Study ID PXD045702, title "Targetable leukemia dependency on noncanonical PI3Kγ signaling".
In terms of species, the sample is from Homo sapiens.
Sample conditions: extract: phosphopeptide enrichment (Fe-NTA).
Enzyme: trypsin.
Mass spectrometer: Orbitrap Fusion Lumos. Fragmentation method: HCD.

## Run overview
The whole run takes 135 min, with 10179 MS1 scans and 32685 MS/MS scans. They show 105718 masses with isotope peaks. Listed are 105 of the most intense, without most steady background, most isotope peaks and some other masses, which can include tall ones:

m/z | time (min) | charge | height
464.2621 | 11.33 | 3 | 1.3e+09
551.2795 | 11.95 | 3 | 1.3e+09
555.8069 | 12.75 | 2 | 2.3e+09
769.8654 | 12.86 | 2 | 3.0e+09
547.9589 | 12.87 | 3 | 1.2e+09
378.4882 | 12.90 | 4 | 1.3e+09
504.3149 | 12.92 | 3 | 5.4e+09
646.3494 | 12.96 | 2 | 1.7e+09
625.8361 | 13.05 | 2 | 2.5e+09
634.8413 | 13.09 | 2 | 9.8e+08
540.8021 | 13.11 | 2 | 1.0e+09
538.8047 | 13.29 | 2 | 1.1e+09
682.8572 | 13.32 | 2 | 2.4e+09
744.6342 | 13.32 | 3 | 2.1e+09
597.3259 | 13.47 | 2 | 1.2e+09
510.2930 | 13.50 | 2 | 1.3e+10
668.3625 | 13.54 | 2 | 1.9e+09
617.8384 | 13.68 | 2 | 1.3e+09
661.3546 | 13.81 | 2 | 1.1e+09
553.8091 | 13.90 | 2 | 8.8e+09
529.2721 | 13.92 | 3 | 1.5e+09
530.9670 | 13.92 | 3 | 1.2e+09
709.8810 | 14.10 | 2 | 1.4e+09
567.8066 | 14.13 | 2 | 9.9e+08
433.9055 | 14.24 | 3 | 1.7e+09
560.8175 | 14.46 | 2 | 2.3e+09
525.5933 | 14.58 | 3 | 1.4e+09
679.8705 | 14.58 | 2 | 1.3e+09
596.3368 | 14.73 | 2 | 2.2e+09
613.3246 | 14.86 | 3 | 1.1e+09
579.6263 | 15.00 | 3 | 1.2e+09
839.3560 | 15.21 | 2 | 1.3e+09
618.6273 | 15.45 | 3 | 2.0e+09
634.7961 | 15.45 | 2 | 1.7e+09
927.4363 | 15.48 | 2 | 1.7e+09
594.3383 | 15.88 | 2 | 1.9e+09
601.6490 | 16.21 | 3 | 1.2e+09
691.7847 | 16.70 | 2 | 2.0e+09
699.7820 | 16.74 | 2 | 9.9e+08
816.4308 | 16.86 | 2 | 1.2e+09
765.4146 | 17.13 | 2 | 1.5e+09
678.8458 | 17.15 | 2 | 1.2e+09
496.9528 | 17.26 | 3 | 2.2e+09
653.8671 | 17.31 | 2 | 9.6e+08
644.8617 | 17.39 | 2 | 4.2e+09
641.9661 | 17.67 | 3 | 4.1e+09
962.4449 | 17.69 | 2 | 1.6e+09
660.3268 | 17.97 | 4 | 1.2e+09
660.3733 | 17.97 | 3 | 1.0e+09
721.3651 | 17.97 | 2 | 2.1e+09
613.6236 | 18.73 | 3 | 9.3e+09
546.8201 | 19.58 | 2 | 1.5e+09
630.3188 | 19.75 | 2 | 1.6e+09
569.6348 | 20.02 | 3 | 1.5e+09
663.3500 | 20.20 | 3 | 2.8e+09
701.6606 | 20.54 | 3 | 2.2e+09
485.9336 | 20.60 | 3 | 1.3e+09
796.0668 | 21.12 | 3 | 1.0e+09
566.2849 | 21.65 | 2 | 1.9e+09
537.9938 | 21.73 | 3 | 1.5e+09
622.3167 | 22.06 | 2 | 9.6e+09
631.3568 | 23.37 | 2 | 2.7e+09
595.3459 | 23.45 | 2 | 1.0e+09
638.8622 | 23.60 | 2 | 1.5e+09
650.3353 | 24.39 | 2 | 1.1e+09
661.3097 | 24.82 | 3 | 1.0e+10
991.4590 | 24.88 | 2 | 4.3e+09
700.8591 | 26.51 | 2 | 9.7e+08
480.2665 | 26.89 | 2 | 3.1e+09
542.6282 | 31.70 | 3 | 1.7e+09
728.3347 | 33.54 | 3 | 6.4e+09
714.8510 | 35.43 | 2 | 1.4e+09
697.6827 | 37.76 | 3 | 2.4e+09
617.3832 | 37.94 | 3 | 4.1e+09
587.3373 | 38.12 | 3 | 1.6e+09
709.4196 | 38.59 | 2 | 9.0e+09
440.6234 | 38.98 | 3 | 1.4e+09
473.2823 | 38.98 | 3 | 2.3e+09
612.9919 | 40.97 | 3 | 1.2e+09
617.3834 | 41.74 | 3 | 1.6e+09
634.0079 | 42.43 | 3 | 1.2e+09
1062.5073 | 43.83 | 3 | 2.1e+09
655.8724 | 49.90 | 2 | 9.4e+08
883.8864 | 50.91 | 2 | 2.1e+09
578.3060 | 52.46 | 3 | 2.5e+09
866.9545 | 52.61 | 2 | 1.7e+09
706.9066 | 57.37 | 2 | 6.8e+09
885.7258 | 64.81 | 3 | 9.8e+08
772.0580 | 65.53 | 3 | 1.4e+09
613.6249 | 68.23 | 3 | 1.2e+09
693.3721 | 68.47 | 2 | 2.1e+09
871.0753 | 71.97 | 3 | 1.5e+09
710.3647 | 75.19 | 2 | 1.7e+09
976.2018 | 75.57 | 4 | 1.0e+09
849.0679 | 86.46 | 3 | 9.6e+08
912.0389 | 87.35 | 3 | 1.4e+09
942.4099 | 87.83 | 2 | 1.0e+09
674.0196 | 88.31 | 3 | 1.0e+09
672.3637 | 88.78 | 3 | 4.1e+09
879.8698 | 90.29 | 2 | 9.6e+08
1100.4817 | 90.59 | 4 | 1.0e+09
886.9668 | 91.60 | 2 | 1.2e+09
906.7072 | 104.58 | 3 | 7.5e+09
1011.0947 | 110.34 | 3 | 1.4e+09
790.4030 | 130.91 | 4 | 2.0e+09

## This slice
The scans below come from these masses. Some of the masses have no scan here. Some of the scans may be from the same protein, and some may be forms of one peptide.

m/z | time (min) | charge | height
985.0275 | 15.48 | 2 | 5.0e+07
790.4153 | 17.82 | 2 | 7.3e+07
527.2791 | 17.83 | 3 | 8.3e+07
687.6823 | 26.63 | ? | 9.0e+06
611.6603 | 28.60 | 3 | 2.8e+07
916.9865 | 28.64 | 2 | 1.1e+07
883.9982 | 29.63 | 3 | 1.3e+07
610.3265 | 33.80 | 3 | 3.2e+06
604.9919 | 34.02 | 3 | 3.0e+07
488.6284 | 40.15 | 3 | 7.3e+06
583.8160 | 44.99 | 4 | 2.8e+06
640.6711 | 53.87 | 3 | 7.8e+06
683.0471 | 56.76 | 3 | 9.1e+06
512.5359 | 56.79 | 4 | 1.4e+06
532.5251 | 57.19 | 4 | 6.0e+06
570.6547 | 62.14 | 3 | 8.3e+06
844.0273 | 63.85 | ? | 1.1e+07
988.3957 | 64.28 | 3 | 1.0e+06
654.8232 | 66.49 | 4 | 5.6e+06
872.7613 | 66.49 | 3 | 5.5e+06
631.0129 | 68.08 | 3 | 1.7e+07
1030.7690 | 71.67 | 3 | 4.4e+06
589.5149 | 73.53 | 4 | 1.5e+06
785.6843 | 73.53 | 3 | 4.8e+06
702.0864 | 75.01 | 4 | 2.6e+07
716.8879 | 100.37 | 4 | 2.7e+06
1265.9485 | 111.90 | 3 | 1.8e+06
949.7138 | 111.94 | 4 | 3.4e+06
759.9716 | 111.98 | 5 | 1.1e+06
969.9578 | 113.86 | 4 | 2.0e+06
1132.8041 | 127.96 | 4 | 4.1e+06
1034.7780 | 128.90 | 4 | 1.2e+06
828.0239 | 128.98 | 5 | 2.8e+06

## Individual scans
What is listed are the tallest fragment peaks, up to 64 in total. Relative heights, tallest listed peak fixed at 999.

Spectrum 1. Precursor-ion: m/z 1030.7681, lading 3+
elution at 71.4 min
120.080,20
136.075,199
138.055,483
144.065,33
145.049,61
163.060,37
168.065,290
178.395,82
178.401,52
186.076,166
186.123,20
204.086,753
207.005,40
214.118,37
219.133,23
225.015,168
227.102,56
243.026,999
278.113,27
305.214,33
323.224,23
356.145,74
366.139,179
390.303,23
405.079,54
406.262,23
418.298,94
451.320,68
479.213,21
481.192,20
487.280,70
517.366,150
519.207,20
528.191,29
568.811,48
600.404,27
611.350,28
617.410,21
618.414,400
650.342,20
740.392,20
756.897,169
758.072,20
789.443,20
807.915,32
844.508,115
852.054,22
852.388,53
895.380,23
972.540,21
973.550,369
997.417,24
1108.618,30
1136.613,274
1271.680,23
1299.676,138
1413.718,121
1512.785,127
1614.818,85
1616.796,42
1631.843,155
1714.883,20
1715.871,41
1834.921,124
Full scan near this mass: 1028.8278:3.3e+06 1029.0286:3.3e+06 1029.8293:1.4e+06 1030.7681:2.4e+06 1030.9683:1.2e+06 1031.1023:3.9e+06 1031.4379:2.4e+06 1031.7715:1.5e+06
Assignments: none
Hits: unknown

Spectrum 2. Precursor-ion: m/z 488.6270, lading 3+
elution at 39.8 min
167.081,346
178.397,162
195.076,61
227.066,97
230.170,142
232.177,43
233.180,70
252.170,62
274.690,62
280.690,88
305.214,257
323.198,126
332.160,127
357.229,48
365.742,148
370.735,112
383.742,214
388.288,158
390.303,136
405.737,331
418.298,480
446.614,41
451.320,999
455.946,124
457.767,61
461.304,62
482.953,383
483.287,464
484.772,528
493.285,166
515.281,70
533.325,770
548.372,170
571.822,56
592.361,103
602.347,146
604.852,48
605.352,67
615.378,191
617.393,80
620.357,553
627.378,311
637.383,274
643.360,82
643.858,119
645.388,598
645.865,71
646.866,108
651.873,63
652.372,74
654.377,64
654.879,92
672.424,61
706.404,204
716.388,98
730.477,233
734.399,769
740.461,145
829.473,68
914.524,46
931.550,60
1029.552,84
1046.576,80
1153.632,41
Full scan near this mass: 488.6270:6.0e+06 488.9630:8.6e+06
Assignments: 451.320 is y1 | 533.325 is b2 | 734.399 is b4 | 620.357 is b3 | 418.298 is b1 | 483.287 is prec-NH3^3+ isotope | 482.953 is prec-NH3^3+ | 167.081 is int S(-h2o)P | 305.214 is cleaved tag | 730.477 is y4 | 706.404 is a4 | 548.372 is y2 | 365.742 is y4^2+ | 602.347 is b3-H2O | 390.303 is a1 | 592.361 is a3 | 716.388 is b4-H2O | 1029.552 is y7-NH3 | 617.393 is y3 | 1046.576 is y7 | 515.281 is y7-NH3^2+ | 829.473 is b5-H2O | 274.690 is y2^2+ | 457.767 is y6-NH3^2+ | 931.550 is y6 | 357.229 is y4-NH3^2+ | 914.524 is y6-NH3
Hits:
#1 (tmtpro)-IDSNIS(-h2o)PK(tmtpro) - moderate, 80%
From: ESF1 homolog (ESF1, Q9H501), if the peptide is right

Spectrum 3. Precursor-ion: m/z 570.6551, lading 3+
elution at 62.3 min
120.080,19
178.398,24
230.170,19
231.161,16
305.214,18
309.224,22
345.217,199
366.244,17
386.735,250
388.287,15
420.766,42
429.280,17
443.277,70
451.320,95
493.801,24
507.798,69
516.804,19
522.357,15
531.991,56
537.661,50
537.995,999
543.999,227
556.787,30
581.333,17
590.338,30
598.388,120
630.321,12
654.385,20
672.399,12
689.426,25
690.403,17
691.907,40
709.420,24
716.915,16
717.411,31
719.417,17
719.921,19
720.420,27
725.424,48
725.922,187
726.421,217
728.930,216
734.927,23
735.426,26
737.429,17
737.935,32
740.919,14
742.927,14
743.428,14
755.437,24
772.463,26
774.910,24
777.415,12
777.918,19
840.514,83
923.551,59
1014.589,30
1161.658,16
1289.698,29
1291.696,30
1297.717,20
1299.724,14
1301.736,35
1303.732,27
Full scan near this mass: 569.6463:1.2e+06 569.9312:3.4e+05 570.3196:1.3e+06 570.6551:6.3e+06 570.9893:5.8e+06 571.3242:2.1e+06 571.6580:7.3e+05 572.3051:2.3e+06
Assignments: 537.995 is prec-H3PO4^3+ | 386.735 is b4-H3PO4^2+ | 345.217 is b3^2+ | 598.388 is y2 | 451.320 is y1 | 840.514 is y4 | 443.277 is b5-H3PO4^2+ | 507.798 is b6-H3PO4^2+ | 923.551 is y5-H3PO4 | 556.787 is b6^2+ | 1014.589 is b6-H3PO4 | 772.463 is b4-H3PO4 | 689.426 is b3 | 709.420 is y3-H2O | 120.080 is imm F | 305.214 is cleaved tag | 581.333 is b7-H3PO4^2+ | 231.161 is b1^2+ | 1161.658 is b7-H3PO4 | 630.321 is b7^2+ | 672.399 is b3-NH3
Hits:
#1 (tmtpro)-RLDT(ph)LEFK(tmtpro) - very strong, 99%
From: Lysine-specific demethylase RSBN1L (RSBN1L, Q6PCB5)

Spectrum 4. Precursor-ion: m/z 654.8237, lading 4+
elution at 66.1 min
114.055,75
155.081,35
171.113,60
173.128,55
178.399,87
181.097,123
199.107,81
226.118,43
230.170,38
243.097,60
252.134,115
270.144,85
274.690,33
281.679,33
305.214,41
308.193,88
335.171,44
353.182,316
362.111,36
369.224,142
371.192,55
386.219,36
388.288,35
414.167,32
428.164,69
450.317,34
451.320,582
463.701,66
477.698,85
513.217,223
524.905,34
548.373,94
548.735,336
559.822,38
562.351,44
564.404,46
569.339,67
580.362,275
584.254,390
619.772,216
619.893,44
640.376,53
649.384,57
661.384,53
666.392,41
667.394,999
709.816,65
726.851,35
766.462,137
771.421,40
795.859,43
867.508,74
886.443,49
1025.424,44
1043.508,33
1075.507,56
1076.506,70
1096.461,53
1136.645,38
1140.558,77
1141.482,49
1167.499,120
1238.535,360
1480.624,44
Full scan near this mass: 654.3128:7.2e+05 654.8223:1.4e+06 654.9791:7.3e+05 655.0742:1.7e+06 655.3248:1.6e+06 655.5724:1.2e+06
Assignments: 667.394 is y3 | 451.320 is y1 | 580.362 is y2 | 766.462 is y4 | 252.134 is int APT-H2O | 270.144 is int APT | 114.055 is b1 | 867.508 is y5 | 243.097 is b2 | 649.384 is y3-H2O | 371.192 is int PTAT | 562.351 is y2-H2O | 1480.624 is b14 | 305.214 is cleaved tag | 1136.645 is y8 | 559.822 is y8-H2O^2+ | 362.111 is int PPS(ph) | 281.679 is y2-H2O^2+
Hits:
#1 (ac)-AEPPS(ph)PVHC(cam)VAAAAPTATVSEK(tmtpro) - strong, 85%
From: Lysine-specific demethylase RSBN1L (RSBN1L, Q6PCB5)

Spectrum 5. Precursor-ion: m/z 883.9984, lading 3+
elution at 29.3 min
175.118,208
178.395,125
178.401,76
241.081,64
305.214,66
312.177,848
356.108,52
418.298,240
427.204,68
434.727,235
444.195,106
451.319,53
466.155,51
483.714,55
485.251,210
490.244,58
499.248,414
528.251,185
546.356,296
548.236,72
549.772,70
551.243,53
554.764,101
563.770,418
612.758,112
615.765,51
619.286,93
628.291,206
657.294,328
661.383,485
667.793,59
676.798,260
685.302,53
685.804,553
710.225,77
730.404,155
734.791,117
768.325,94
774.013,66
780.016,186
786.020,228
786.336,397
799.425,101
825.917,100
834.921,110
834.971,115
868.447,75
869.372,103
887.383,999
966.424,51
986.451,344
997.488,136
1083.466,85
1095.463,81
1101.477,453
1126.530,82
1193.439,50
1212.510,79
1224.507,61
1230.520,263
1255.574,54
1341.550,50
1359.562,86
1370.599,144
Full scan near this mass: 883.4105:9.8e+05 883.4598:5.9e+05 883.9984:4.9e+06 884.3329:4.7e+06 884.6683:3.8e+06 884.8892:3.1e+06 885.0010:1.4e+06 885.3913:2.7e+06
Assignments: 887.383 is y7 | 312.177 is y2 | 661.383 is b3 | 1101.477 is y9 | 786.336 is y6 | 986.451 is y8 | 657.294 is y5 | 546.356 is b2 | 1230.520 is y10 | 418.298 is b1 | 175.118 is y1 | 528.251 is y4 | 730.404 is b4-H3PO4 | 444.195 is y7^2+ | 869.372 is y7-H2O | 768.325 is y6-H2O | 1359.562 is y11 | 1083.466 is y9-H2O | 1212.510 is y10-H2O | 427.204 is y3 | 305.214 is cleaved tag | 551.243 is y9^2+ | 615.765 is y10^2+ | 1341.550 is y11-H2O | 1193.439 is b7-H3PO4
Hits:
#1 (tmtpro)-LQDS(ph)S(ph)S(ph)EEEDVTEETDHR - very strong, 98%
From: Nucleolar protein 8 (NOL8, Q76FK4)

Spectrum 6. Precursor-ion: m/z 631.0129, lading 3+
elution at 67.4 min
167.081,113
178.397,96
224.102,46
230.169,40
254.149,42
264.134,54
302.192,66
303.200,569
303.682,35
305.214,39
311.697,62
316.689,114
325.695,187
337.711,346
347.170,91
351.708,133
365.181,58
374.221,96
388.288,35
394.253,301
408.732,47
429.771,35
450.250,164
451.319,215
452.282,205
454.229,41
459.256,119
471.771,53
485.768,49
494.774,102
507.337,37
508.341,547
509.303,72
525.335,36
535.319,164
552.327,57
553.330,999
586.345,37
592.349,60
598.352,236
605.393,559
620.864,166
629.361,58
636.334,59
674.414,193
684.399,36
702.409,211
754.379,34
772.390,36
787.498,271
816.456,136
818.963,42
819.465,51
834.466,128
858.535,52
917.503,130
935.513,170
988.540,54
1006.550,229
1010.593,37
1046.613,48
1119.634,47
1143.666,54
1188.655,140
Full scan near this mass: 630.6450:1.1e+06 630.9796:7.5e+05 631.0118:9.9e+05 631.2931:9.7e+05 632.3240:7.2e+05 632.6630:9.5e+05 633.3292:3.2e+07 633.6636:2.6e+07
Assignments: 553.330 is b2 | 303.200 is y3^2+ | 605.393 is y3 | 508.341 is y2 | 337.711 is y4-H3PO4^2+ | 394.253 is y5-H3PO4^2+ | 787.498 is y5-H3PO4 | 598.352 is prec-H3PO4^3+ | 1006.550 is b7 | 451.319 is y1 | 452.282 is b1 | 674.414 is y4-H3PO4 | 935.513 is b6 | 620.864 is y10-H3PO4^2+ | 535.319 is b2-H2O | 1188.655 is b9-H3PO4 | 816.456 is b5-H2O | 917.503 is b6-H2O | 834.466 is b5 | 988.540 is b7-H2O | 1143.666 is y9-H3PO4 | 858.535 is y6-H3PO4 | 1046.613 is y8-H3PO4 | 1119.634 is b8 | 454.229 is int PPSTA | 305.214 is cleaved tag | 525.335 is a2 | 772.390 is y4 | 429.771 is y6-H3PO4^2+ | 754.379 is y4-H2O
Hits:
#1 (tmtpro)-FTPPSTALS(ph)PGK(tmtpro) - very strong, 99%
From: Runt-related transcription factor 1 (RUNX1, Q01196)

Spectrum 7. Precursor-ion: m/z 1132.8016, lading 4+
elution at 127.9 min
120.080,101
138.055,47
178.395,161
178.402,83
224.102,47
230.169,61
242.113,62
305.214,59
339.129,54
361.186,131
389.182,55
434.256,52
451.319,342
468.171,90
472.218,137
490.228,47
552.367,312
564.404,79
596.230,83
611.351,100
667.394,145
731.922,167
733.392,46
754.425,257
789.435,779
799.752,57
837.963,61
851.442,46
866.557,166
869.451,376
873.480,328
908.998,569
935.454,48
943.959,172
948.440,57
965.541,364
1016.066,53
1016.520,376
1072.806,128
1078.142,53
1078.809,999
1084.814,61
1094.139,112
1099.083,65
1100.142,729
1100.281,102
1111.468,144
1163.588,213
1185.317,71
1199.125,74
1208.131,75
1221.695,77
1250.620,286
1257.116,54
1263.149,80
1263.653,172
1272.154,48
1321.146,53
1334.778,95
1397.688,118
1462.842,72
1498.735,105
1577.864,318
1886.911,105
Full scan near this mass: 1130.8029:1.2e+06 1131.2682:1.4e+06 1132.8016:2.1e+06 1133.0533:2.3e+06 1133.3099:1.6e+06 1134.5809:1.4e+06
Assignments: 789.435 is b8^2+ | 908.998 is b11^2+ | 869.451 is y5 | 1016.520 is y6 | 965.541 is b12^2+ | 451.319 is y1 | 873.480 is b10^2+ | 1577.864 is b8 | 552.367 is y2 | 1250.620 is y8 | 754.425 is y4 | 1163.588 is y7 | 943.959 is y14^2+ | 731.922 is b7^2+ | 866.557 is b2 | 667.394 is y3 | 1397.688 is y9 | 1498.735 is y10 | 1886.911 is y14 | 120.080 is imm F | 611.351 is b5^2+ | 1334.778 is b6 | 1221.695 is b5 | 1208.131 is b17-H3PO4^2+ | 1462.842 is b7 | 242.113 is int PSG | 837.963 is b9^2+ | 305.214 is cleaved tag | 389.182 is int PSGF | 1257.116 is b17^2+ | 1321.146 is b18^2+ | 1016.066 is b13^2+ | 434.256 is b1 | 1272.154 is b18-H3PO4^2+ | 224.102 is int PSG-H2O | 490.228 is int PSGFT | 851.442 is y5-H2O
Hits:
#1 (tmtpro)-EK(tmtpro)PEEIQDPAALTS(ph)DAEQPSGFTFSFFDSDTK(tmtpro) isolated at M+1 - strong, 95%
From: Nucleolar protein 8 (NOL8, Q76FK4)

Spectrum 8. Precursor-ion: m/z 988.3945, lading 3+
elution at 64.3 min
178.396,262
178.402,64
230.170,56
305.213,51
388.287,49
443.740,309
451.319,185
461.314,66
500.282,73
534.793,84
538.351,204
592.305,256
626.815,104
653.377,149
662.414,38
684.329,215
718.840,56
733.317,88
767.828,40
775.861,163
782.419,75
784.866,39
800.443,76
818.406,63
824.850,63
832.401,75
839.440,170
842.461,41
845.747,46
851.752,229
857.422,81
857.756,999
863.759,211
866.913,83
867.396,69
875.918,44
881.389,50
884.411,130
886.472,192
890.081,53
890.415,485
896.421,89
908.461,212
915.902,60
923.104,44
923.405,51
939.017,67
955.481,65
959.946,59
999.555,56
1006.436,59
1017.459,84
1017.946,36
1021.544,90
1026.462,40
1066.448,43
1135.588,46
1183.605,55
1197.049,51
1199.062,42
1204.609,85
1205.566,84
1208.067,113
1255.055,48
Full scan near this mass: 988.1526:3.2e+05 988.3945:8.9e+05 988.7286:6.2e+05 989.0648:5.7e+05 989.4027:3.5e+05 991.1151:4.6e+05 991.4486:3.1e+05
Assignments: 443.740 is b4^2+ | 592.305 is b7-H3PO4^2+ | 908.461 is y6-H3PO4 | 538.351 is y2 | 886.472 is b4 | 451.319 is y1 | 839.440 is y5 | 653.377 is y3 | 1021.544 is y7-H3PO4 | 733.317 is b9-H3PO4^2+ | 534.793 is b6-H3PO4^2+ | 782.419 is y4 | 500.282 is b5^2+ | 461.314 is b1 | 1006.436 is y6 | 999.555 is b5 | 1183.605 is b7-H3PO4 | 305.213 is cleaved tag | 1135.588 is y8-H3PO4
Hits:
#1 (tmtpro)-RFYDLS(ph)DS(ph)DS(ph)NLS(ph)GEDSK(tmtpro) - very strong, 99%
From: ESF1 homolog (ESF1, Q9H501)

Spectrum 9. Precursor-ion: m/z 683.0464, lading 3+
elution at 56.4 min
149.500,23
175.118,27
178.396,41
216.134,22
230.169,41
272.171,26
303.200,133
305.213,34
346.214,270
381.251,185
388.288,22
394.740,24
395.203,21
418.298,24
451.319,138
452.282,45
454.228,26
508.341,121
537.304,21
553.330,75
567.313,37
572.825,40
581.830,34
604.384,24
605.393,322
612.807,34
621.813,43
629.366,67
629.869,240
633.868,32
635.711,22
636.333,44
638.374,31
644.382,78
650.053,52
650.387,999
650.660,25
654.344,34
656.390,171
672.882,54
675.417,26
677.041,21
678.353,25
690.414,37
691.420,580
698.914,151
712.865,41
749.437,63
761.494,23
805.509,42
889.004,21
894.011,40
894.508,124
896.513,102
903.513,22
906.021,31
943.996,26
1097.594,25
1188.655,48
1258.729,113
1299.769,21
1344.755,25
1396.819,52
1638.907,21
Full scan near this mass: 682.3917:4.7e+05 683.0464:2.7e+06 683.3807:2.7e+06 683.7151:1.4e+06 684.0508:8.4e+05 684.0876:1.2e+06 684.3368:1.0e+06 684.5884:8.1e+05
Against scan 6, this peptide measures about 156.10 Da heavier. Shared peaks include scan 6's y1, y2, y3 and y3^2+.
Assignments: 650.387 is prec-H3PO4^3+ | 691.420 is b3-H3PO4 | 605.393 is y3 | 346.214 is b3-H3PO4^2+ | 629.869 is y10^2+ | 451.319 is y1 | 303.200 is y3^2+ | 508.341 is y2 | 1258.729 is y10 | 629.366 is b9-H3PO4^2+ | 672.882 is b10-H3PO4^2+ | 621.813 is b8^2+ | 805.509 is y5 | 712.865 is b10-H2O^2+ | 572.825 is b8-H3PO4^2+ | 567.313 is int PPSTAL | 305.213 is cleaved tag | 612.807 is b8-H2O^2+ | 454.228 is int PPSTA | 1344.755 is b10-H3PO4 | 678.353 is b9^2+ | 394.740 is b4-H3PO4^2+ | 395.203 is b3^2+ | 537.304 is b7-H3PO4^2+ | 677.041 is prec-H2O^3+
Hits:
#1 (tmtpro)-RFT(ph)PPSTALSPGK(tmtpro) - very strong, 99%
From: Runt-related transcription factor 1 (RUNX1, Q01196)

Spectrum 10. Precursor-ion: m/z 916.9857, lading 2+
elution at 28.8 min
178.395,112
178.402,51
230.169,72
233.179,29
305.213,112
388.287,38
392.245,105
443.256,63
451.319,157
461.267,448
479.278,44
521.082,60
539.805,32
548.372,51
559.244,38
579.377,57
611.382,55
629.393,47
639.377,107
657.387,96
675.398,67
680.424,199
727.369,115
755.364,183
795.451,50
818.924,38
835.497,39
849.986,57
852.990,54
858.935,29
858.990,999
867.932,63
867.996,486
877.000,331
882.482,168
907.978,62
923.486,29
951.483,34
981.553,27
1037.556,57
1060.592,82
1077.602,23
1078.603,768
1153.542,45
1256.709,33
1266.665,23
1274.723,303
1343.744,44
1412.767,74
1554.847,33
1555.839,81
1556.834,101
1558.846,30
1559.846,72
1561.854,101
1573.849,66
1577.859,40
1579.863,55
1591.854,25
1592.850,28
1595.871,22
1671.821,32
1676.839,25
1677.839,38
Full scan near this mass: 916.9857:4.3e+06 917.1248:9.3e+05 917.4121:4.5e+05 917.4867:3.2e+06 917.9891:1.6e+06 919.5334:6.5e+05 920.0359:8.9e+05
Assignments: 1078.603 is y7 | 867.996 is prec-H3PO4^2+ | 461.267 is b2-H3PO4 | 1274.723 is y9 | 680.424 is y3 | 755.364 is b4 | 882.482 is y5 | 451.319 is y1 | 727.369 is a4 | 305.213 is cleaved tag | 392.245 is b1 | 657.387 is b4-H3PO4 | 1060.592 is y7-H2O | 907.978 is prec-H2O^2+ | 579.377 is y2 | 795.451 is y4 | 1153.542 is b8 | 1343.744 is y10-H3PO4 | 559.244 is b2 | 951.483 is b6 | 1256.709 is y9-H2O | 539.805 is y7^2+ | 923.486 is a6 | 981.553 is y6
Hits:
#1 (tmtpro)-SS(ph)PVPVSDTQK(tmtpro) - very strong, 99%
From: Nucleolar protein 8 (NOL8, Q76FK4)

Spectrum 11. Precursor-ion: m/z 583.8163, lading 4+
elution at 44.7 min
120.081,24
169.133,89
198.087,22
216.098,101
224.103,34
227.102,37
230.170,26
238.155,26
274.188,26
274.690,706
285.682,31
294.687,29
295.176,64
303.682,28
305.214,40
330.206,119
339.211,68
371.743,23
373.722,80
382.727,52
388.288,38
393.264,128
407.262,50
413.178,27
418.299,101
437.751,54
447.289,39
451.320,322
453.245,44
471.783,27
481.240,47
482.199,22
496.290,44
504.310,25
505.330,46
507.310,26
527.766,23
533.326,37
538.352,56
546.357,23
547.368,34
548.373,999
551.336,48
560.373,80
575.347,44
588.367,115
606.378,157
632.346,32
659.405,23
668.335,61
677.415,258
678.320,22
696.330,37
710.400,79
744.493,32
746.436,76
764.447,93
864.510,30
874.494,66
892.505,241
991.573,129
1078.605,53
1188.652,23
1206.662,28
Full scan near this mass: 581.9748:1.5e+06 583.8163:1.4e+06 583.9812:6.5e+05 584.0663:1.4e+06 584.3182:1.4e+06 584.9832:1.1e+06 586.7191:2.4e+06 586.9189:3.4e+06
Assignments: 548.373 is y2 | 274.690 is y2^2+ | 451.320 is y1 | 677.415 is b4 | 892.505 is b6 | 606.378 is b3 | 991.573 is b7 | 588.367 is b3-H2O | 418.299 is b1 | 216.098 is int SQ | 764.447 is b5 | 746.436 is b5-H2O | 874.494 is b6-H2O | 1078.605 is b8 | 407.262 is y5-H3PO4^2+ | 505.330 is b2 | 305.214 is cleaved tag | 744.493 is y4 | 864.510 is a6 | 1206.662 is b9 | 1188.652 is b9-H2O | 659.405 is b4-H2O | 198.087 is int SQ-H2O
Hits:
#1 (tmtpro)-ISTASQVSQGTGS(ph)PVPK(tmtpro) - very strong, 98%
From: YEATS domain-containing protein 2 (YEATS2, Q9ULM3)

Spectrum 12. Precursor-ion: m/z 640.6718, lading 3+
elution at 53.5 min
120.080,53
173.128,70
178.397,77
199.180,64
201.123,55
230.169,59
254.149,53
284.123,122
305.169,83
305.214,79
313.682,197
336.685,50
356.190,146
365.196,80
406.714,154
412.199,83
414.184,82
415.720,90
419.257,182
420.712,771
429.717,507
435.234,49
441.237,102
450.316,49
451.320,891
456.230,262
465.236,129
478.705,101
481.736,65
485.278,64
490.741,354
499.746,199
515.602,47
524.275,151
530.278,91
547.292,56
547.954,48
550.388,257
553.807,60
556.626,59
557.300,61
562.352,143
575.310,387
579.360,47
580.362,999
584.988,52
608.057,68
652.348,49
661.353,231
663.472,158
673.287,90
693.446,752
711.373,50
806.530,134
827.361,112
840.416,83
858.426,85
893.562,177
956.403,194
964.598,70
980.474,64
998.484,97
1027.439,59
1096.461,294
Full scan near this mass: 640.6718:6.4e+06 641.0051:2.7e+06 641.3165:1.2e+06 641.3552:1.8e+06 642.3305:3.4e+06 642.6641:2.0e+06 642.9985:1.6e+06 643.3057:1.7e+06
Assignments: 580.362 is y2 | 451.320 is y1 | 693.446 is y3 | 575.310 is b3-H3PO4 | 1096.461 is b8-H2O | 956.403 is b6 | 419.257 is b1 | 893.562 is y5 | 562.352 is y2-H2O | 806.530 is y4 | 284.123 is int PGE | 827.361 is b5 | 673.287 is b3 | 858.426 is b6-H3PO4 | 305.214 is cleaved tag | 173.128 is int SL-CO | 964.598 is y6 | 1027.439 is b7 | 201.123 is int SL
Hits:
#1 (tmtpro)-NSS(ph)PGEASLLEK(tmtpro) - moderate, 70%
#2 (tmtpro)-NS(ph)SPGEASLLEK(tmtpro) - very weak, 30%
From: Nucleolar protein 8 (NOL8, Q76FK4)

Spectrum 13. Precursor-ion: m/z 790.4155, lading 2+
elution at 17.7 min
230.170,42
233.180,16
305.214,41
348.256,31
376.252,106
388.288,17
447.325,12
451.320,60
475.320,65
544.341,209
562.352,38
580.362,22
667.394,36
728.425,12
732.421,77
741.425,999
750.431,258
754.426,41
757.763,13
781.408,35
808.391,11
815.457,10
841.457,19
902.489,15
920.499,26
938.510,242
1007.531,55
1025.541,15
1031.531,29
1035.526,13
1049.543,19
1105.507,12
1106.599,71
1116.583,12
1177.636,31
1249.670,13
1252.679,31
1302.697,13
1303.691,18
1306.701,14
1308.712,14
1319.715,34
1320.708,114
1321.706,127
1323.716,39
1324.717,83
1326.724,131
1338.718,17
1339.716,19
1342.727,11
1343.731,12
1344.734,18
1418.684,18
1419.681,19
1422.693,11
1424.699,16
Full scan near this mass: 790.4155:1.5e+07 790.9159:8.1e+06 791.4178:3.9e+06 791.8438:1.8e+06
Assignments: 741.425 is prec-H3PO4^2+ | 938.510 is y6 | 544.341 is b3-H3PO4 | 376.252 is b1 | 1106.599 is y8-H3PO4 | 475.320 is b2 | 451.320 is y1 | 1007.531 is y7-H3PO4 | 305.214 is cleaved tag | 754.426 is y4 | 562.352 is y2-H2O | 667.394 is y3 | 781.408 is prec-H2O^2+ | 348.256 is a1 | 1031.531 is b8-H3PO4 | 920.499 is y6-H2O | 580.362 is y2 | 841.457 is y5 | 902.489 is b7-H3PO4 | 447.325 is a2 | 1105.507 is y7 | 728.425 is b5-H3PO4 | 808.391 is b5-H2O | 815.457 is b6-H3PO4
Hits:
#1 (tmtpro)-AVS(ph)PSSSEK(tmtpro) - very strong, 99%
From: Nucleolar protein 8 (NOL8, Q76FK4)

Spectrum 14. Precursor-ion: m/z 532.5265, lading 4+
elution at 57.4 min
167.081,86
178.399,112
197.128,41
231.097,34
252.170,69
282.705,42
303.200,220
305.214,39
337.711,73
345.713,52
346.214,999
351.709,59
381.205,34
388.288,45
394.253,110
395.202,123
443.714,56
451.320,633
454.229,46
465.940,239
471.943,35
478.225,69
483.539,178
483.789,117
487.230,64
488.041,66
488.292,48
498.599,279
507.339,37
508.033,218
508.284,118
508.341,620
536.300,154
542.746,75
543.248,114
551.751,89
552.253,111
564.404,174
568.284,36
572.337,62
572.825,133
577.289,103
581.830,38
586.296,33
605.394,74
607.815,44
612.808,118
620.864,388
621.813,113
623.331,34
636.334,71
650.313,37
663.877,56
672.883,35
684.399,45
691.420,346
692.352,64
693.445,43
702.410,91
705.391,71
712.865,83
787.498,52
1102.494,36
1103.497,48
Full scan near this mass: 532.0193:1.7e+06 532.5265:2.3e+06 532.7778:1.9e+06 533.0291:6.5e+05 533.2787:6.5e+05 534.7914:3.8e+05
Against scan 9, this peptide measures about 79.96 Da heavier. The peaks in common include that scan's b3^2+, b8^2+, y1, y2, y3 and y3^2+.
Assignments: 346.214 is b3-H3PO4^2+ | 451.320 is y1 | 508.341 is y2 | 620.864 is y10-H3PO4^2+ | 691.420 is b3-H3PO4 | 303.200 is y3^2+ | 508.033 is prec-H3PO4^4+ | 572.825 is b8-H3PO4^2+ | 395.202 is b3^2+ | 612.808 is b8-H2O^2+ | 508.284 is prec-H3PO4^4+ isotope | 621.813 is b8^2+ | 394.253 is y5-H3PO4^2+ | 577.289 is b7-H2O^2+ | 712.865 is b10-H3PO4^2+ | 605.394 is y3 | 337.711 is y4-H3PO4^2+ | 572.337 is y9-H3PO4^2+ | 787.498 is y5-H3PO4 | 454.229 is int PPSTA | 305.214 is cleaved tag | 586.296 is b7^2+
Hits:
#1 (tmtpro)-RFT(ph)PPSTALS(ph)PGK(tmtpro) - very strong, 99%
From: Runt-related transcription factor 1 (RUNX1, Q01196)

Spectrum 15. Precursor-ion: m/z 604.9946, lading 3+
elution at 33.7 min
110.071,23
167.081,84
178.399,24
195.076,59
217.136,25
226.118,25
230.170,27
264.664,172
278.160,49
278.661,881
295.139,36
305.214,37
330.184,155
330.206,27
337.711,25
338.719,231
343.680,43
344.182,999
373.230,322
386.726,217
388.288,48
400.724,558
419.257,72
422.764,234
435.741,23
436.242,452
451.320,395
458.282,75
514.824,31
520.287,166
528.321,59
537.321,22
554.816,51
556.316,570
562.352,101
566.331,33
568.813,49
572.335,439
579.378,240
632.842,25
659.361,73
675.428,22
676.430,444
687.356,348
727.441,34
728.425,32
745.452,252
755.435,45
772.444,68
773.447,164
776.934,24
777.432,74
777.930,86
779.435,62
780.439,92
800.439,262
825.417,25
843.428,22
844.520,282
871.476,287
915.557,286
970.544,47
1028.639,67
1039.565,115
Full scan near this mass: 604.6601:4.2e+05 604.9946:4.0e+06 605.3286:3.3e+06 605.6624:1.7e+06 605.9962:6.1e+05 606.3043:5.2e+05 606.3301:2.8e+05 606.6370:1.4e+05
Assignments: 344.182 is b4^2+ | 278.661 is b3^2+ | 556.316 is b3 | 400.724 is b5^2+ | 436.242 is b6^2+ | 676.430 is y3 | 572.335 is prec-H3PO4^3+ | 451.320 is y1 | 687.356 is b4 | 373.230 is y4-H3PO4^2+ | 871.476 is b6 | 915.557 is y6-H3PO4 | 844.520 is y5-H3PO4 | 800.439 is b5 | 745.452 is y4-H3PO4 | 579.378 is y2 | 422.764 is y5-H3PO4^2+ | 338.719 is y3^2+ | 520.287 is b8-H3PO4^2+ | 1039.565 is b8-H3PO4 | 562.352 is y2-NH3 | 458.282 is y6-H3PO4^2+ | 659.361 is a4 | 419.257 is b2 | 772.444 is a5 | 1028.639 is y7-H3PO4 | 528.321 is a3 | 568.813 is b9-H3PO4^2+ | 970.544 is b7 | 305.214 is cleaved tag | 514.824 is y7-H3PO4^2+ | 330.206 is y3-NH3^2+ | 632.842 is b10-H3PO4^2+ | 226.118 is int PQ | 825.417 is y4-H2O | 110.071 is imm H | 843.428 is y4
Hits:
#1 (tmtpro)-GGHMIAVS(ph)PQK(tmtpro) - very strong, 99%
From: YEATS domain-containing protein 2 (YEATS2, Q9ULM3)

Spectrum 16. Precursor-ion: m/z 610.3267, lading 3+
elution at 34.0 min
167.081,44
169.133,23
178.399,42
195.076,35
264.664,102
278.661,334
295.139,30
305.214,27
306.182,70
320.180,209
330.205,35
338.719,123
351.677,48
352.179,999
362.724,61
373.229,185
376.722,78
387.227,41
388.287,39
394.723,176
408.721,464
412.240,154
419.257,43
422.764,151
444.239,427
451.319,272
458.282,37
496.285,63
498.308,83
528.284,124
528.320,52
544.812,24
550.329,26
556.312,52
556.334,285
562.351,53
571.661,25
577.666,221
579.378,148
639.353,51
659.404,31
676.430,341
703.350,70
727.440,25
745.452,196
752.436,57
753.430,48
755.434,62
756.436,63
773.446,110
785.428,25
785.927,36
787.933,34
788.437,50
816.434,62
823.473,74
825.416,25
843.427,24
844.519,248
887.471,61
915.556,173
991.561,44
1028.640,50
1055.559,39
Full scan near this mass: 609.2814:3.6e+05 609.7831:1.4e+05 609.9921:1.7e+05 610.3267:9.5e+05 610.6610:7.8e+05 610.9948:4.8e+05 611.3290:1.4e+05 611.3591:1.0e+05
Against scan 15, this peptide measures about 16.00 Da heavier. The peaks in common include that scan's b2, b3, b3^2+, y1, y2, y3, y3^2+ and y4. Shifted by that mass, divided by the ion's charge: that scan's b4 to 703.350, b4^2+ to 352.179, b5 to 816.434, b5^2+ to 408.721, b6 to 887.471.
Assignments: 352.179 is b4^2+ | 408.721 is b5^2+ | 444.239 is b6^2+ | 676.430 is y3 | 278.661 is b3^2+ | 451.319 is y1 | 844.519 is y5-H3PO4 | 577.666 is prec-H3PO4^3+ | 745.452 is y4-H3PO4 | 373.229 is y4-H3PO4^2+ | 915.556 is y6-H3PO4 | 422.764 is y5-H3PO4^2+ | 579.378 is y2 | 528.284 is b8-H3PO4^2+ | 338.719 is y3^2+ | 823.473 is b6-CH4SO | 703.350 is b4 | 816.434 is b5 | 887.471 is b6 | 752.436 is b5-CH4SO | 562.351 is y2-NH3 | 556.312 is b3 | 528.320 is a3 | 639.353 is b4-CH4SO | 788.437 is a5 | 1028.640 is y7-H3PO4 | 419.257 is b2 | 1055.559 is b8-H3PO4 | 458.282 is y6-H3PO4^2+ | 330.205 is y3-NH3^2+ | 659.404 is y3-NH3 | 305.214 is cleaved tag | 825.416 is y4-H2O | 843.427 is y4
Hits:
#1 (tmtpro)-GGHM(ox)IAVS(ph)PQK(tmtpro) - very strong, 99%
From: YEATS domain-containing protein 2 (YEATS2, Q9ULM3)

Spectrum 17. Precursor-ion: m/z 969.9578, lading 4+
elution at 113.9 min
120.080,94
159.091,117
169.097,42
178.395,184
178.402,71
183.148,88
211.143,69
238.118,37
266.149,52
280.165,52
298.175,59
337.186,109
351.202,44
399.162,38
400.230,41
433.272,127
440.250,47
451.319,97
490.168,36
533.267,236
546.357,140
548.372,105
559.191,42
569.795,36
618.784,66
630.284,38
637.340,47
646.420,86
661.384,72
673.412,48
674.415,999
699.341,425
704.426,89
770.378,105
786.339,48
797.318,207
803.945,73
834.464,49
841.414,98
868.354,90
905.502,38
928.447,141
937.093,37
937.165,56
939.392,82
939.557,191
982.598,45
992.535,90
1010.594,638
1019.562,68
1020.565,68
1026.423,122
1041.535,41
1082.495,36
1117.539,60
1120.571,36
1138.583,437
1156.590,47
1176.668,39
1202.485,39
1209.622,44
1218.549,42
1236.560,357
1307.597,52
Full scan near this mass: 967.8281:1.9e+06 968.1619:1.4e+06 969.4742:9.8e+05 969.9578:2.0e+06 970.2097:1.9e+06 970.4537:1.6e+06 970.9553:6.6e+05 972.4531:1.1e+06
Assignments: 674.415 is b3 | 1010.594 is b7 | 1138.583 is y12-H3PO4 | 699.341 is y7-H3PO4 | 1236.560 is y12 | 533.267 is y5 | 797.318 is y7 | 939.557 is b6 | 928.447 is y10-H3PO4 | 546.357 is b2 | 433.272 is b1 | 1026.423 is y10 | 159.091 is imm W | 337.186 is int PPAA | 770.378 is y8-H3PO4 | 841.414 is y9-H3PO4 | 120.080 is imm F | 868.354 is y8 | 183.148 is int PL-CO | 646.420 is a3 | 939.392 is y9 | 211.143 is int PL | 618.784 is y12^2+ | 298.175 is int PLS | 1307.597 is y13 | 280.165 is int PLS-H2O | 266.149 is int PPA | 440.250 is int PLSAA | 982.598 is a7 | 1209.622 is y13-H3PO4 | 169.097 is int PA | 1218.549 is y12-H2O | 1041.535 is y11-H3PO4 | 1176.668 is b9-H3PO4 | 399.162 is y7^2+ | 490.168 is int PS(ph)PQ | 569.795 is y12-H3PO4^2+
Hits:
#1 (tmtpro)-QLQPPAAPS(ph)PQSYGSPASWSFAPLSAAPS(ph)PSSSR isolated at M+1 - weak, 40%
#2 (tmtpro)-QLQPPAAPSPQSYGS(ph)PASWSFAPLSAAPS(ph)PSSSR isolated at M+1 - very weak, 25%
#3 (tmtpro)-QLQPPAAPSPQS(ph)YGSPASWSFAPLSAAPS(ph)PSSSR isolated at M+1 - very weak, 5%
#4 (tmtpro)-QLQPPAAPSPQSYGSPAS(ph)WSFAPLSAAPS(ph)PSSSR isolated at M+1 - very weak, 5%
From: Lysine-specific demethylase RSBN1L (RSBN1L, Q6PCB5), if the peptide is right

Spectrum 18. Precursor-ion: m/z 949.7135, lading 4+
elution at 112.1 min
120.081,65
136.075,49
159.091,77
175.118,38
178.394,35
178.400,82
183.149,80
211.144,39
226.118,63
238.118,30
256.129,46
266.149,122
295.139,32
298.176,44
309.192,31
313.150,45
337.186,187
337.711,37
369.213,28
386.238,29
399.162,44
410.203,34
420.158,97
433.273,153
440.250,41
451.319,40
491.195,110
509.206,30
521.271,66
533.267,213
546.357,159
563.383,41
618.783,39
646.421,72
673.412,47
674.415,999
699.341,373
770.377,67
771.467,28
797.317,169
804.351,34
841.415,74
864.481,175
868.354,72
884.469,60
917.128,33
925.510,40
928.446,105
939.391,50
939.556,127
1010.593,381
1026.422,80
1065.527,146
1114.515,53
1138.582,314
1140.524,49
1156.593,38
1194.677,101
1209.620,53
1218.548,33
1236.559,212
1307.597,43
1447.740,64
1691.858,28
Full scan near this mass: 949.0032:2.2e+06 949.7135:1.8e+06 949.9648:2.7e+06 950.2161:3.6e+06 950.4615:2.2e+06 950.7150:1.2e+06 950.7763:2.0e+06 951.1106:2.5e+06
Assignments: 674.415 is b3 | 1010.593 is b7 | 699.341 is y7-H3PO4 | 1138.582 is y12-H3PO4 | 533.267 is y5 | 1236.559 is y12 | 337.186 is int PPAA | 797.317 is y7 | 546.357 is b2 | 433.273 is b1 | 939.556 is b6 | 266.149 is int PPA | 928.446 is y10-H3PO4 | 1194.677 is b9 | 1026.422 is y10 | 183.149 is int PL-CO | 159.091 is imm W | 841.415 is y9-H3PO4 | 646.421 is a3 | 868.354 is y8 | 770.377 is y8-H3PO4 | 521.271 is y11-H3PO4^2+ | 120.081 is imm F | 226.118 is int QP | 1209.620 is y13-H3PO4 | 939.391 is y9 | 136.075 is imm Y | 256.129 is int APS | 313.150 is int SPQ | 399.162 is y7^2+ | 298.176 is int PLS | 1307.597 is y13 | 440.250 is int PLSAA | 618.783 is y12^2+ | 211.144 is int PL | 175.118 is y1 | 410.203 is int PSPQ | 1218.548 is y12-H2O | 295.139 is int SPQ-H2O | 238.118 is int APS-H2O | 369.213 is int APLS | 771.467 is b4
Hits:
#1 (tmtpro)-QLQPPAAPSPQSYGSPASWSFAPLSAAPS(ph)PSSSR - strong, 90%
From: Lysine-specific demethylase RSBN1L (RSBN1L, Q6PCB5)

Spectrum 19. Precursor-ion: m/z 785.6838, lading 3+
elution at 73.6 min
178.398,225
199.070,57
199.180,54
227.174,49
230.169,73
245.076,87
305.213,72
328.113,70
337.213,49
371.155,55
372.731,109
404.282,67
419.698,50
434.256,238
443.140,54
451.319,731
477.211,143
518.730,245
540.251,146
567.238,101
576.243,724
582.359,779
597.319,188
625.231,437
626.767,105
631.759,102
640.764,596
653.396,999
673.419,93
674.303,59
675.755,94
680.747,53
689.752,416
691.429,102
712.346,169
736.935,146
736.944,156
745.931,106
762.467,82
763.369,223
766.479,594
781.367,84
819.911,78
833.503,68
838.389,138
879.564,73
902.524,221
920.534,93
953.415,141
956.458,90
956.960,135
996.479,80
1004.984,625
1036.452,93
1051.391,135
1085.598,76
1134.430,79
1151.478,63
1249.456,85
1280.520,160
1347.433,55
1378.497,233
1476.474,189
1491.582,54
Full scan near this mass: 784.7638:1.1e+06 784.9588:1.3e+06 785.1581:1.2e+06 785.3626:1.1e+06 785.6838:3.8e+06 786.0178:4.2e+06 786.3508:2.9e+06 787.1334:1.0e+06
Assignments: 653.396 is y3 | 582.359 is y2 | 451.319 is y1 | 766.479 is y4 | 434.256 is b1 | 1378.497 is b9-H3PO4 | 1476.474 is b9 | 597.319 is b2 | 712.346 is b3 | 953.415 is b6-H3PO4 | 838.389 is b5-H3PO4 | 1051.391 is b6 | 245.076 is int DE | 1249.456 is b8-H3PO4 | 781.367 is b4-H3PO4 | 1134.430 is b7-H3PO4 | 879.564 is y5 | 305.213 is cleaved tag | 1347.433 is b8 | 199.180 is int II-CO | 1491.582 is b10-H3PO4 | 227.174 is int II
Hits:
#1 (tmtpro)-EYDS(ph)GDT(ph)DEIIAMK(tmtpro) - very strong, 99%
From: Nucleolar protein 8 (NOL8, Q76FK4)

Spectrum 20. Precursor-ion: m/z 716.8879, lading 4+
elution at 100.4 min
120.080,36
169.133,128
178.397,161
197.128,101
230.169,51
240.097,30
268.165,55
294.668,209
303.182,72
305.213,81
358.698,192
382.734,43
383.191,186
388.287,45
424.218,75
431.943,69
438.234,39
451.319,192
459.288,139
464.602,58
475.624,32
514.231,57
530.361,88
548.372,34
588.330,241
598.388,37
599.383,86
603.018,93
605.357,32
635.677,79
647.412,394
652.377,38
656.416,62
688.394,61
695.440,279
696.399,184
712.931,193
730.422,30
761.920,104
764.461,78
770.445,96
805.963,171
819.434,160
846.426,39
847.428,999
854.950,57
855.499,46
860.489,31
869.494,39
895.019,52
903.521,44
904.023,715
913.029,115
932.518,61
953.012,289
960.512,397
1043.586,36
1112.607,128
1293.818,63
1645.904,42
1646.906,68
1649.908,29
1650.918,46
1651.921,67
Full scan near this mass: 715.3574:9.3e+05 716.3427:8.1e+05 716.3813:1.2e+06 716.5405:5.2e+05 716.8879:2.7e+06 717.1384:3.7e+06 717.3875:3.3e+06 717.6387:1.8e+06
Assignments: 847.428 is b5 | 904.023 is y11-H3PO4^2+ | 960.512 is b6 | 647.412 is y6-H3PO4^2+ | 953.012 is y11^2+ | 695.440 is y3 | 588.330 is b3 | 712.931 is y7-H3PO4^2+ | 451.319 is y1 | 383.191 is int PVAD | 696.399 is y6^2+ | 805.963 is y9-H3PO4^2+ | 819.434 is y8^2+ | 459.288 is b2 | 169.133 is int PV-CO | 761.920 is y7^2+ | 197.128 is int PV | 770.445 is y8-H3PO4^2+ | 530.361 is int PK(tmtpro) | 305.213 is cleaved tag | 635.677 is y11^3+ | 764.461 is y4-H3PO4 | 1293.818 is y6-H3PO4 | 932.518 is a6 | 464.602 is y6^3+ | 514.231 is int PVADM | 854.950 is y9^2+ | 268.165 is int PVA | 855.499 is y10-H3PO4^2+ | 382.734 is y4-H3PO4^2+ | 598.388 is y2 | 120.080 is imm F
Hits:
#1 (tmtpro)-PGEQMIPVADMPK(tmtpro)S(ph)PFK(tmtpro) - very strong, 99%
From: Lysine-specific demethylase RSBN1L (RSBN1L, Q6PCB5)

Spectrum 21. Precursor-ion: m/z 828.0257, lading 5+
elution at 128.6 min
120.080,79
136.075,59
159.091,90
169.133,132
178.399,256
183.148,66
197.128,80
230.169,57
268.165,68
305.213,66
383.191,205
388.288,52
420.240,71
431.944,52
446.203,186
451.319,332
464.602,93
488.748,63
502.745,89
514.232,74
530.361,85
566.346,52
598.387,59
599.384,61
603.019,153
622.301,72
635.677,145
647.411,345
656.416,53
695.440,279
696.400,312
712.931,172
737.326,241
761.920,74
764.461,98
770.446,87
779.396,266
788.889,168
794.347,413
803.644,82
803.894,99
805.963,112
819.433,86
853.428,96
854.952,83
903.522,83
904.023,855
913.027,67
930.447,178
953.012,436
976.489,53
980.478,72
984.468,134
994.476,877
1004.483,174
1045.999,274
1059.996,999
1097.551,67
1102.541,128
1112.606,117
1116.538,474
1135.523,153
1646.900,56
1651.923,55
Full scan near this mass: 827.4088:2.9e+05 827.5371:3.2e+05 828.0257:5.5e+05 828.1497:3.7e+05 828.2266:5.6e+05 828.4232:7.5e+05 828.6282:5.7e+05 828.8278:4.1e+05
Compared with scan 20, this peptide measures about 1271.57 Da heavier. The peaks in common include scan 20's y3, y6^2+, y6^3+, y7^2+, y8^2+, y9^2+, y11^2+ and y11^3+.
Assignments: 1059.996 is b16^2+ | 994.476 is b15^2+ | 904.023 is y11-H3PO4^2+ | 1116.538 is b17^2+ | 953.012 is y11^2+ | 794.347 is b5 | 647.411 is y6-H3PO4^2+ | 451.319 is y1 | 696.400 is y6^2+ | 695.440 is y3 | 737.326 is b4 | 383.191 is int DGPI | 930.447 is b14^2+ | 1004.483 is b7 | 712.931 is y7-H3PO4^2+ | 788.889 is b11^2+ | 1135.523 is b8 | 635.677 is y11^3+ | 169.133 is int PV-CO | 805.963 is y9-H3PO4^2+ | 764.461 is y4-H3PO4 | 464.602 is y6^3+ | 159.091 is imm W | 770.446 is y8-H3PO4^2+ | 819.433 is y8^2+ | 530.361 is int PK(tmtpro) | 854.952 is y9^2+ | 197.128 is int PV | 120.080 is imm F | 514.232 is int PVADM | 761.920 is y7^2+ | 622.301 is b3 | 420.240 is b1 | 268.165 is int GPI | 305.213 is cleaved tag | 598.387 is y2 | 976.489 is a7
Hits:
#1 (tmtpro)-DSDDGPIMWVRPGEQMIPVADMPK(tmtpro)S(ph)PFK(tmtpro) - very strong, 99%
From: Lysine-specific demethylase RSBN1L (RSBN1L, Q6PCB5)

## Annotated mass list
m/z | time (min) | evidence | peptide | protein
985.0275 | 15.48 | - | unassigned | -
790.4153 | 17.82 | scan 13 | (tmtpro)-AVS(ph)PSSSEK(tmtpro) | NOL8
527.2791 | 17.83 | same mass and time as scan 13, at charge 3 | (tmtpro)-AVS(ph)PSSSEK(tmtpro) | NOL8
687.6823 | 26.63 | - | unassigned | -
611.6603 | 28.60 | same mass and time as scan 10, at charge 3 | (tmtpro)-SS(ph)PVPVSDTQK(tmtpro) | NOL8
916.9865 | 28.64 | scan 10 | (tmtpro)-SS(ph)PVPVSDTQK(tmtpro) | NOL8
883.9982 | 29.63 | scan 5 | (tmtpro)-LQDS(ph)S(ph)S(ph)EEEDVTEETDHR | NOL8
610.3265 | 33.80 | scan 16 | (tmtpro)-GGHM(ox)IAVS(ph)PQK(tmtpro) | YEATS2
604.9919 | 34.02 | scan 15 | (tmtpro)-GGHMIAVS(ph)PQK(tmtpro) | YEATS2
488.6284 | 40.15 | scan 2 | (tmtpro)-IDSNIS(-h2o)PK(tmtpro) (uncertain) | ESF1, if the peptide is right
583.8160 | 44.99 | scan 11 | (tmtpro)-ISTASQVSQGTGS(ph)PVPK(tmtpro) | YEATS2
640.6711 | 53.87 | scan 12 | (tmtpro)-NSS(ph)PGEASLLEK(tmtpro) (site uncertain) | NOL8
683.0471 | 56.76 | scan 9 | (tmtpro)-RFT(ph)PPSTALSPGK(tmtpro) | RUNX1
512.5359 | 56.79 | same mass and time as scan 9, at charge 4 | (tmtpro)-RFT(ph)PPSTALSPGK(tmtpro) | RUNX1
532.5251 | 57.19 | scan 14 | (tmtpro)-RFT(ph)PPSTALS(ph)PGK(tmtpro) | RUNX1
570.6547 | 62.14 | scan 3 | (tmtpro)-RLDT(ph)LEFK(tmtpro) | RSBN1L
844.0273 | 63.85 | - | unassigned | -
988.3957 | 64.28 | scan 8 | (tmtpro)-RFYDLS(ph)DS(ph)DS(ph)NLS(ph)GEDSK(tmtpro) | ESF1
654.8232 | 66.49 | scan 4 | (ac)-AEPPS(ph)PVHC(cam)VAAAAPTATVSEK(tmtpro) | RSBN1L
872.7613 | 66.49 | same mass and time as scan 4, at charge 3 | (ac)-AEPPS(ph)PVHC(cam)VAAAAPTATVSEK(tmtpro) | RSBN1L
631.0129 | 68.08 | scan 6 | (tmtpro)-FTPPSTALS(ph)PGK(tmtpro) | RUNX1
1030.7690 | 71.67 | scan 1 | unassigned | -
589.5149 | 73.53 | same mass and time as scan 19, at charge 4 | (tmtpro)-EYDS(ph)GDT(ph)DEIIAMK(tmtpro) | NOL8
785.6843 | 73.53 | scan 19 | (tmtpro)-EYDS(ph)GDT(ph)DEIIAMK(tmtpro) | NOL8
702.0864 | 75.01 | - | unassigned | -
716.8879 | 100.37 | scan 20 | (tmtpro)-PGEQMIPVADMPK(tmtpro)S(ph)PFK(tmtpro) | RSBN1L
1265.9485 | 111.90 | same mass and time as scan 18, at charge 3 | (tmtpro)-QLQPPAAPSPQSYGSPASWSFAPLSAAPS(ph)PSSSR | RSBN1L
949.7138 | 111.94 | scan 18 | (tmtpro)-QLQPPAAPSPQSYGSPASWSFAPLSAAPS(ph)PSSSR | RSBN1L
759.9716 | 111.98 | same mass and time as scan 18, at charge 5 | (tmtpro)-QLQPPAAPSPQSYGSPASWSFAPLSAAPS(ph)PSSSR | RSBN1L
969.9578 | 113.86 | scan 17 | (tmtpro)-QLQPPAAPS(ph)PQSYGSPASWSFAPLSAAPS(ph)PSSSR isolated at M+1 (only a guess) | RSBN1L, if the peptide is right
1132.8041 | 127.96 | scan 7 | (tmtpro)-EK(tmtpro)PEEIQDPAALTS(ph)DAEQPSGFTFSFFDSDTK(tmtpro) isolated at M+1 | NOL8
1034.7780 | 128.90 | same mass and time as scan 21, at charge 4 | (tmtpro)-DSDDGPIMWVRPGEQMIPVADMPK(tmtpro)S(ph)PFK(tmtpro) | RSBN1L
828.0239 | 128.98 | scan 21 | (tmtpro)-DSDDGPIMWVRPGEQMIPVADMPK(tmtpro)S(ph)PFK(tmtpro) | RSBN1L

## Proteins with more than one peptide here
- Scans 3, 4, 18, 20 and 21: 5 peptides of Lysine-specific demethylase RSBN1L (RSBN1L, Q6PCB5). These scans cover residues 2-23, 68-101, 339-346 and 512-539 of its 846 residues. Scan 17 may belong here too.
- Scans 5, 7, 10, 12, 13 and 19: 6 peptides of Nucleolar protein 8 (NOL8, Q76FK4). These scans cover residues 267-277, 375-388, 658-666, 1023-1054 and 1079-1108 of its 1167 residues.
- Scans 6, 9 and 14: 2 peptides of Runt-related transcription factor 1 (RUNX1, Q01196). These scans cover residues 12-24 of its 453 residues.
- Scans 11, 15 and 16: 2 peptides of YEATS domain-containing protein 2 (YEATS2, Q9ULM3). These scans cover residues 524-540 and 620-630 of its 1422 residues.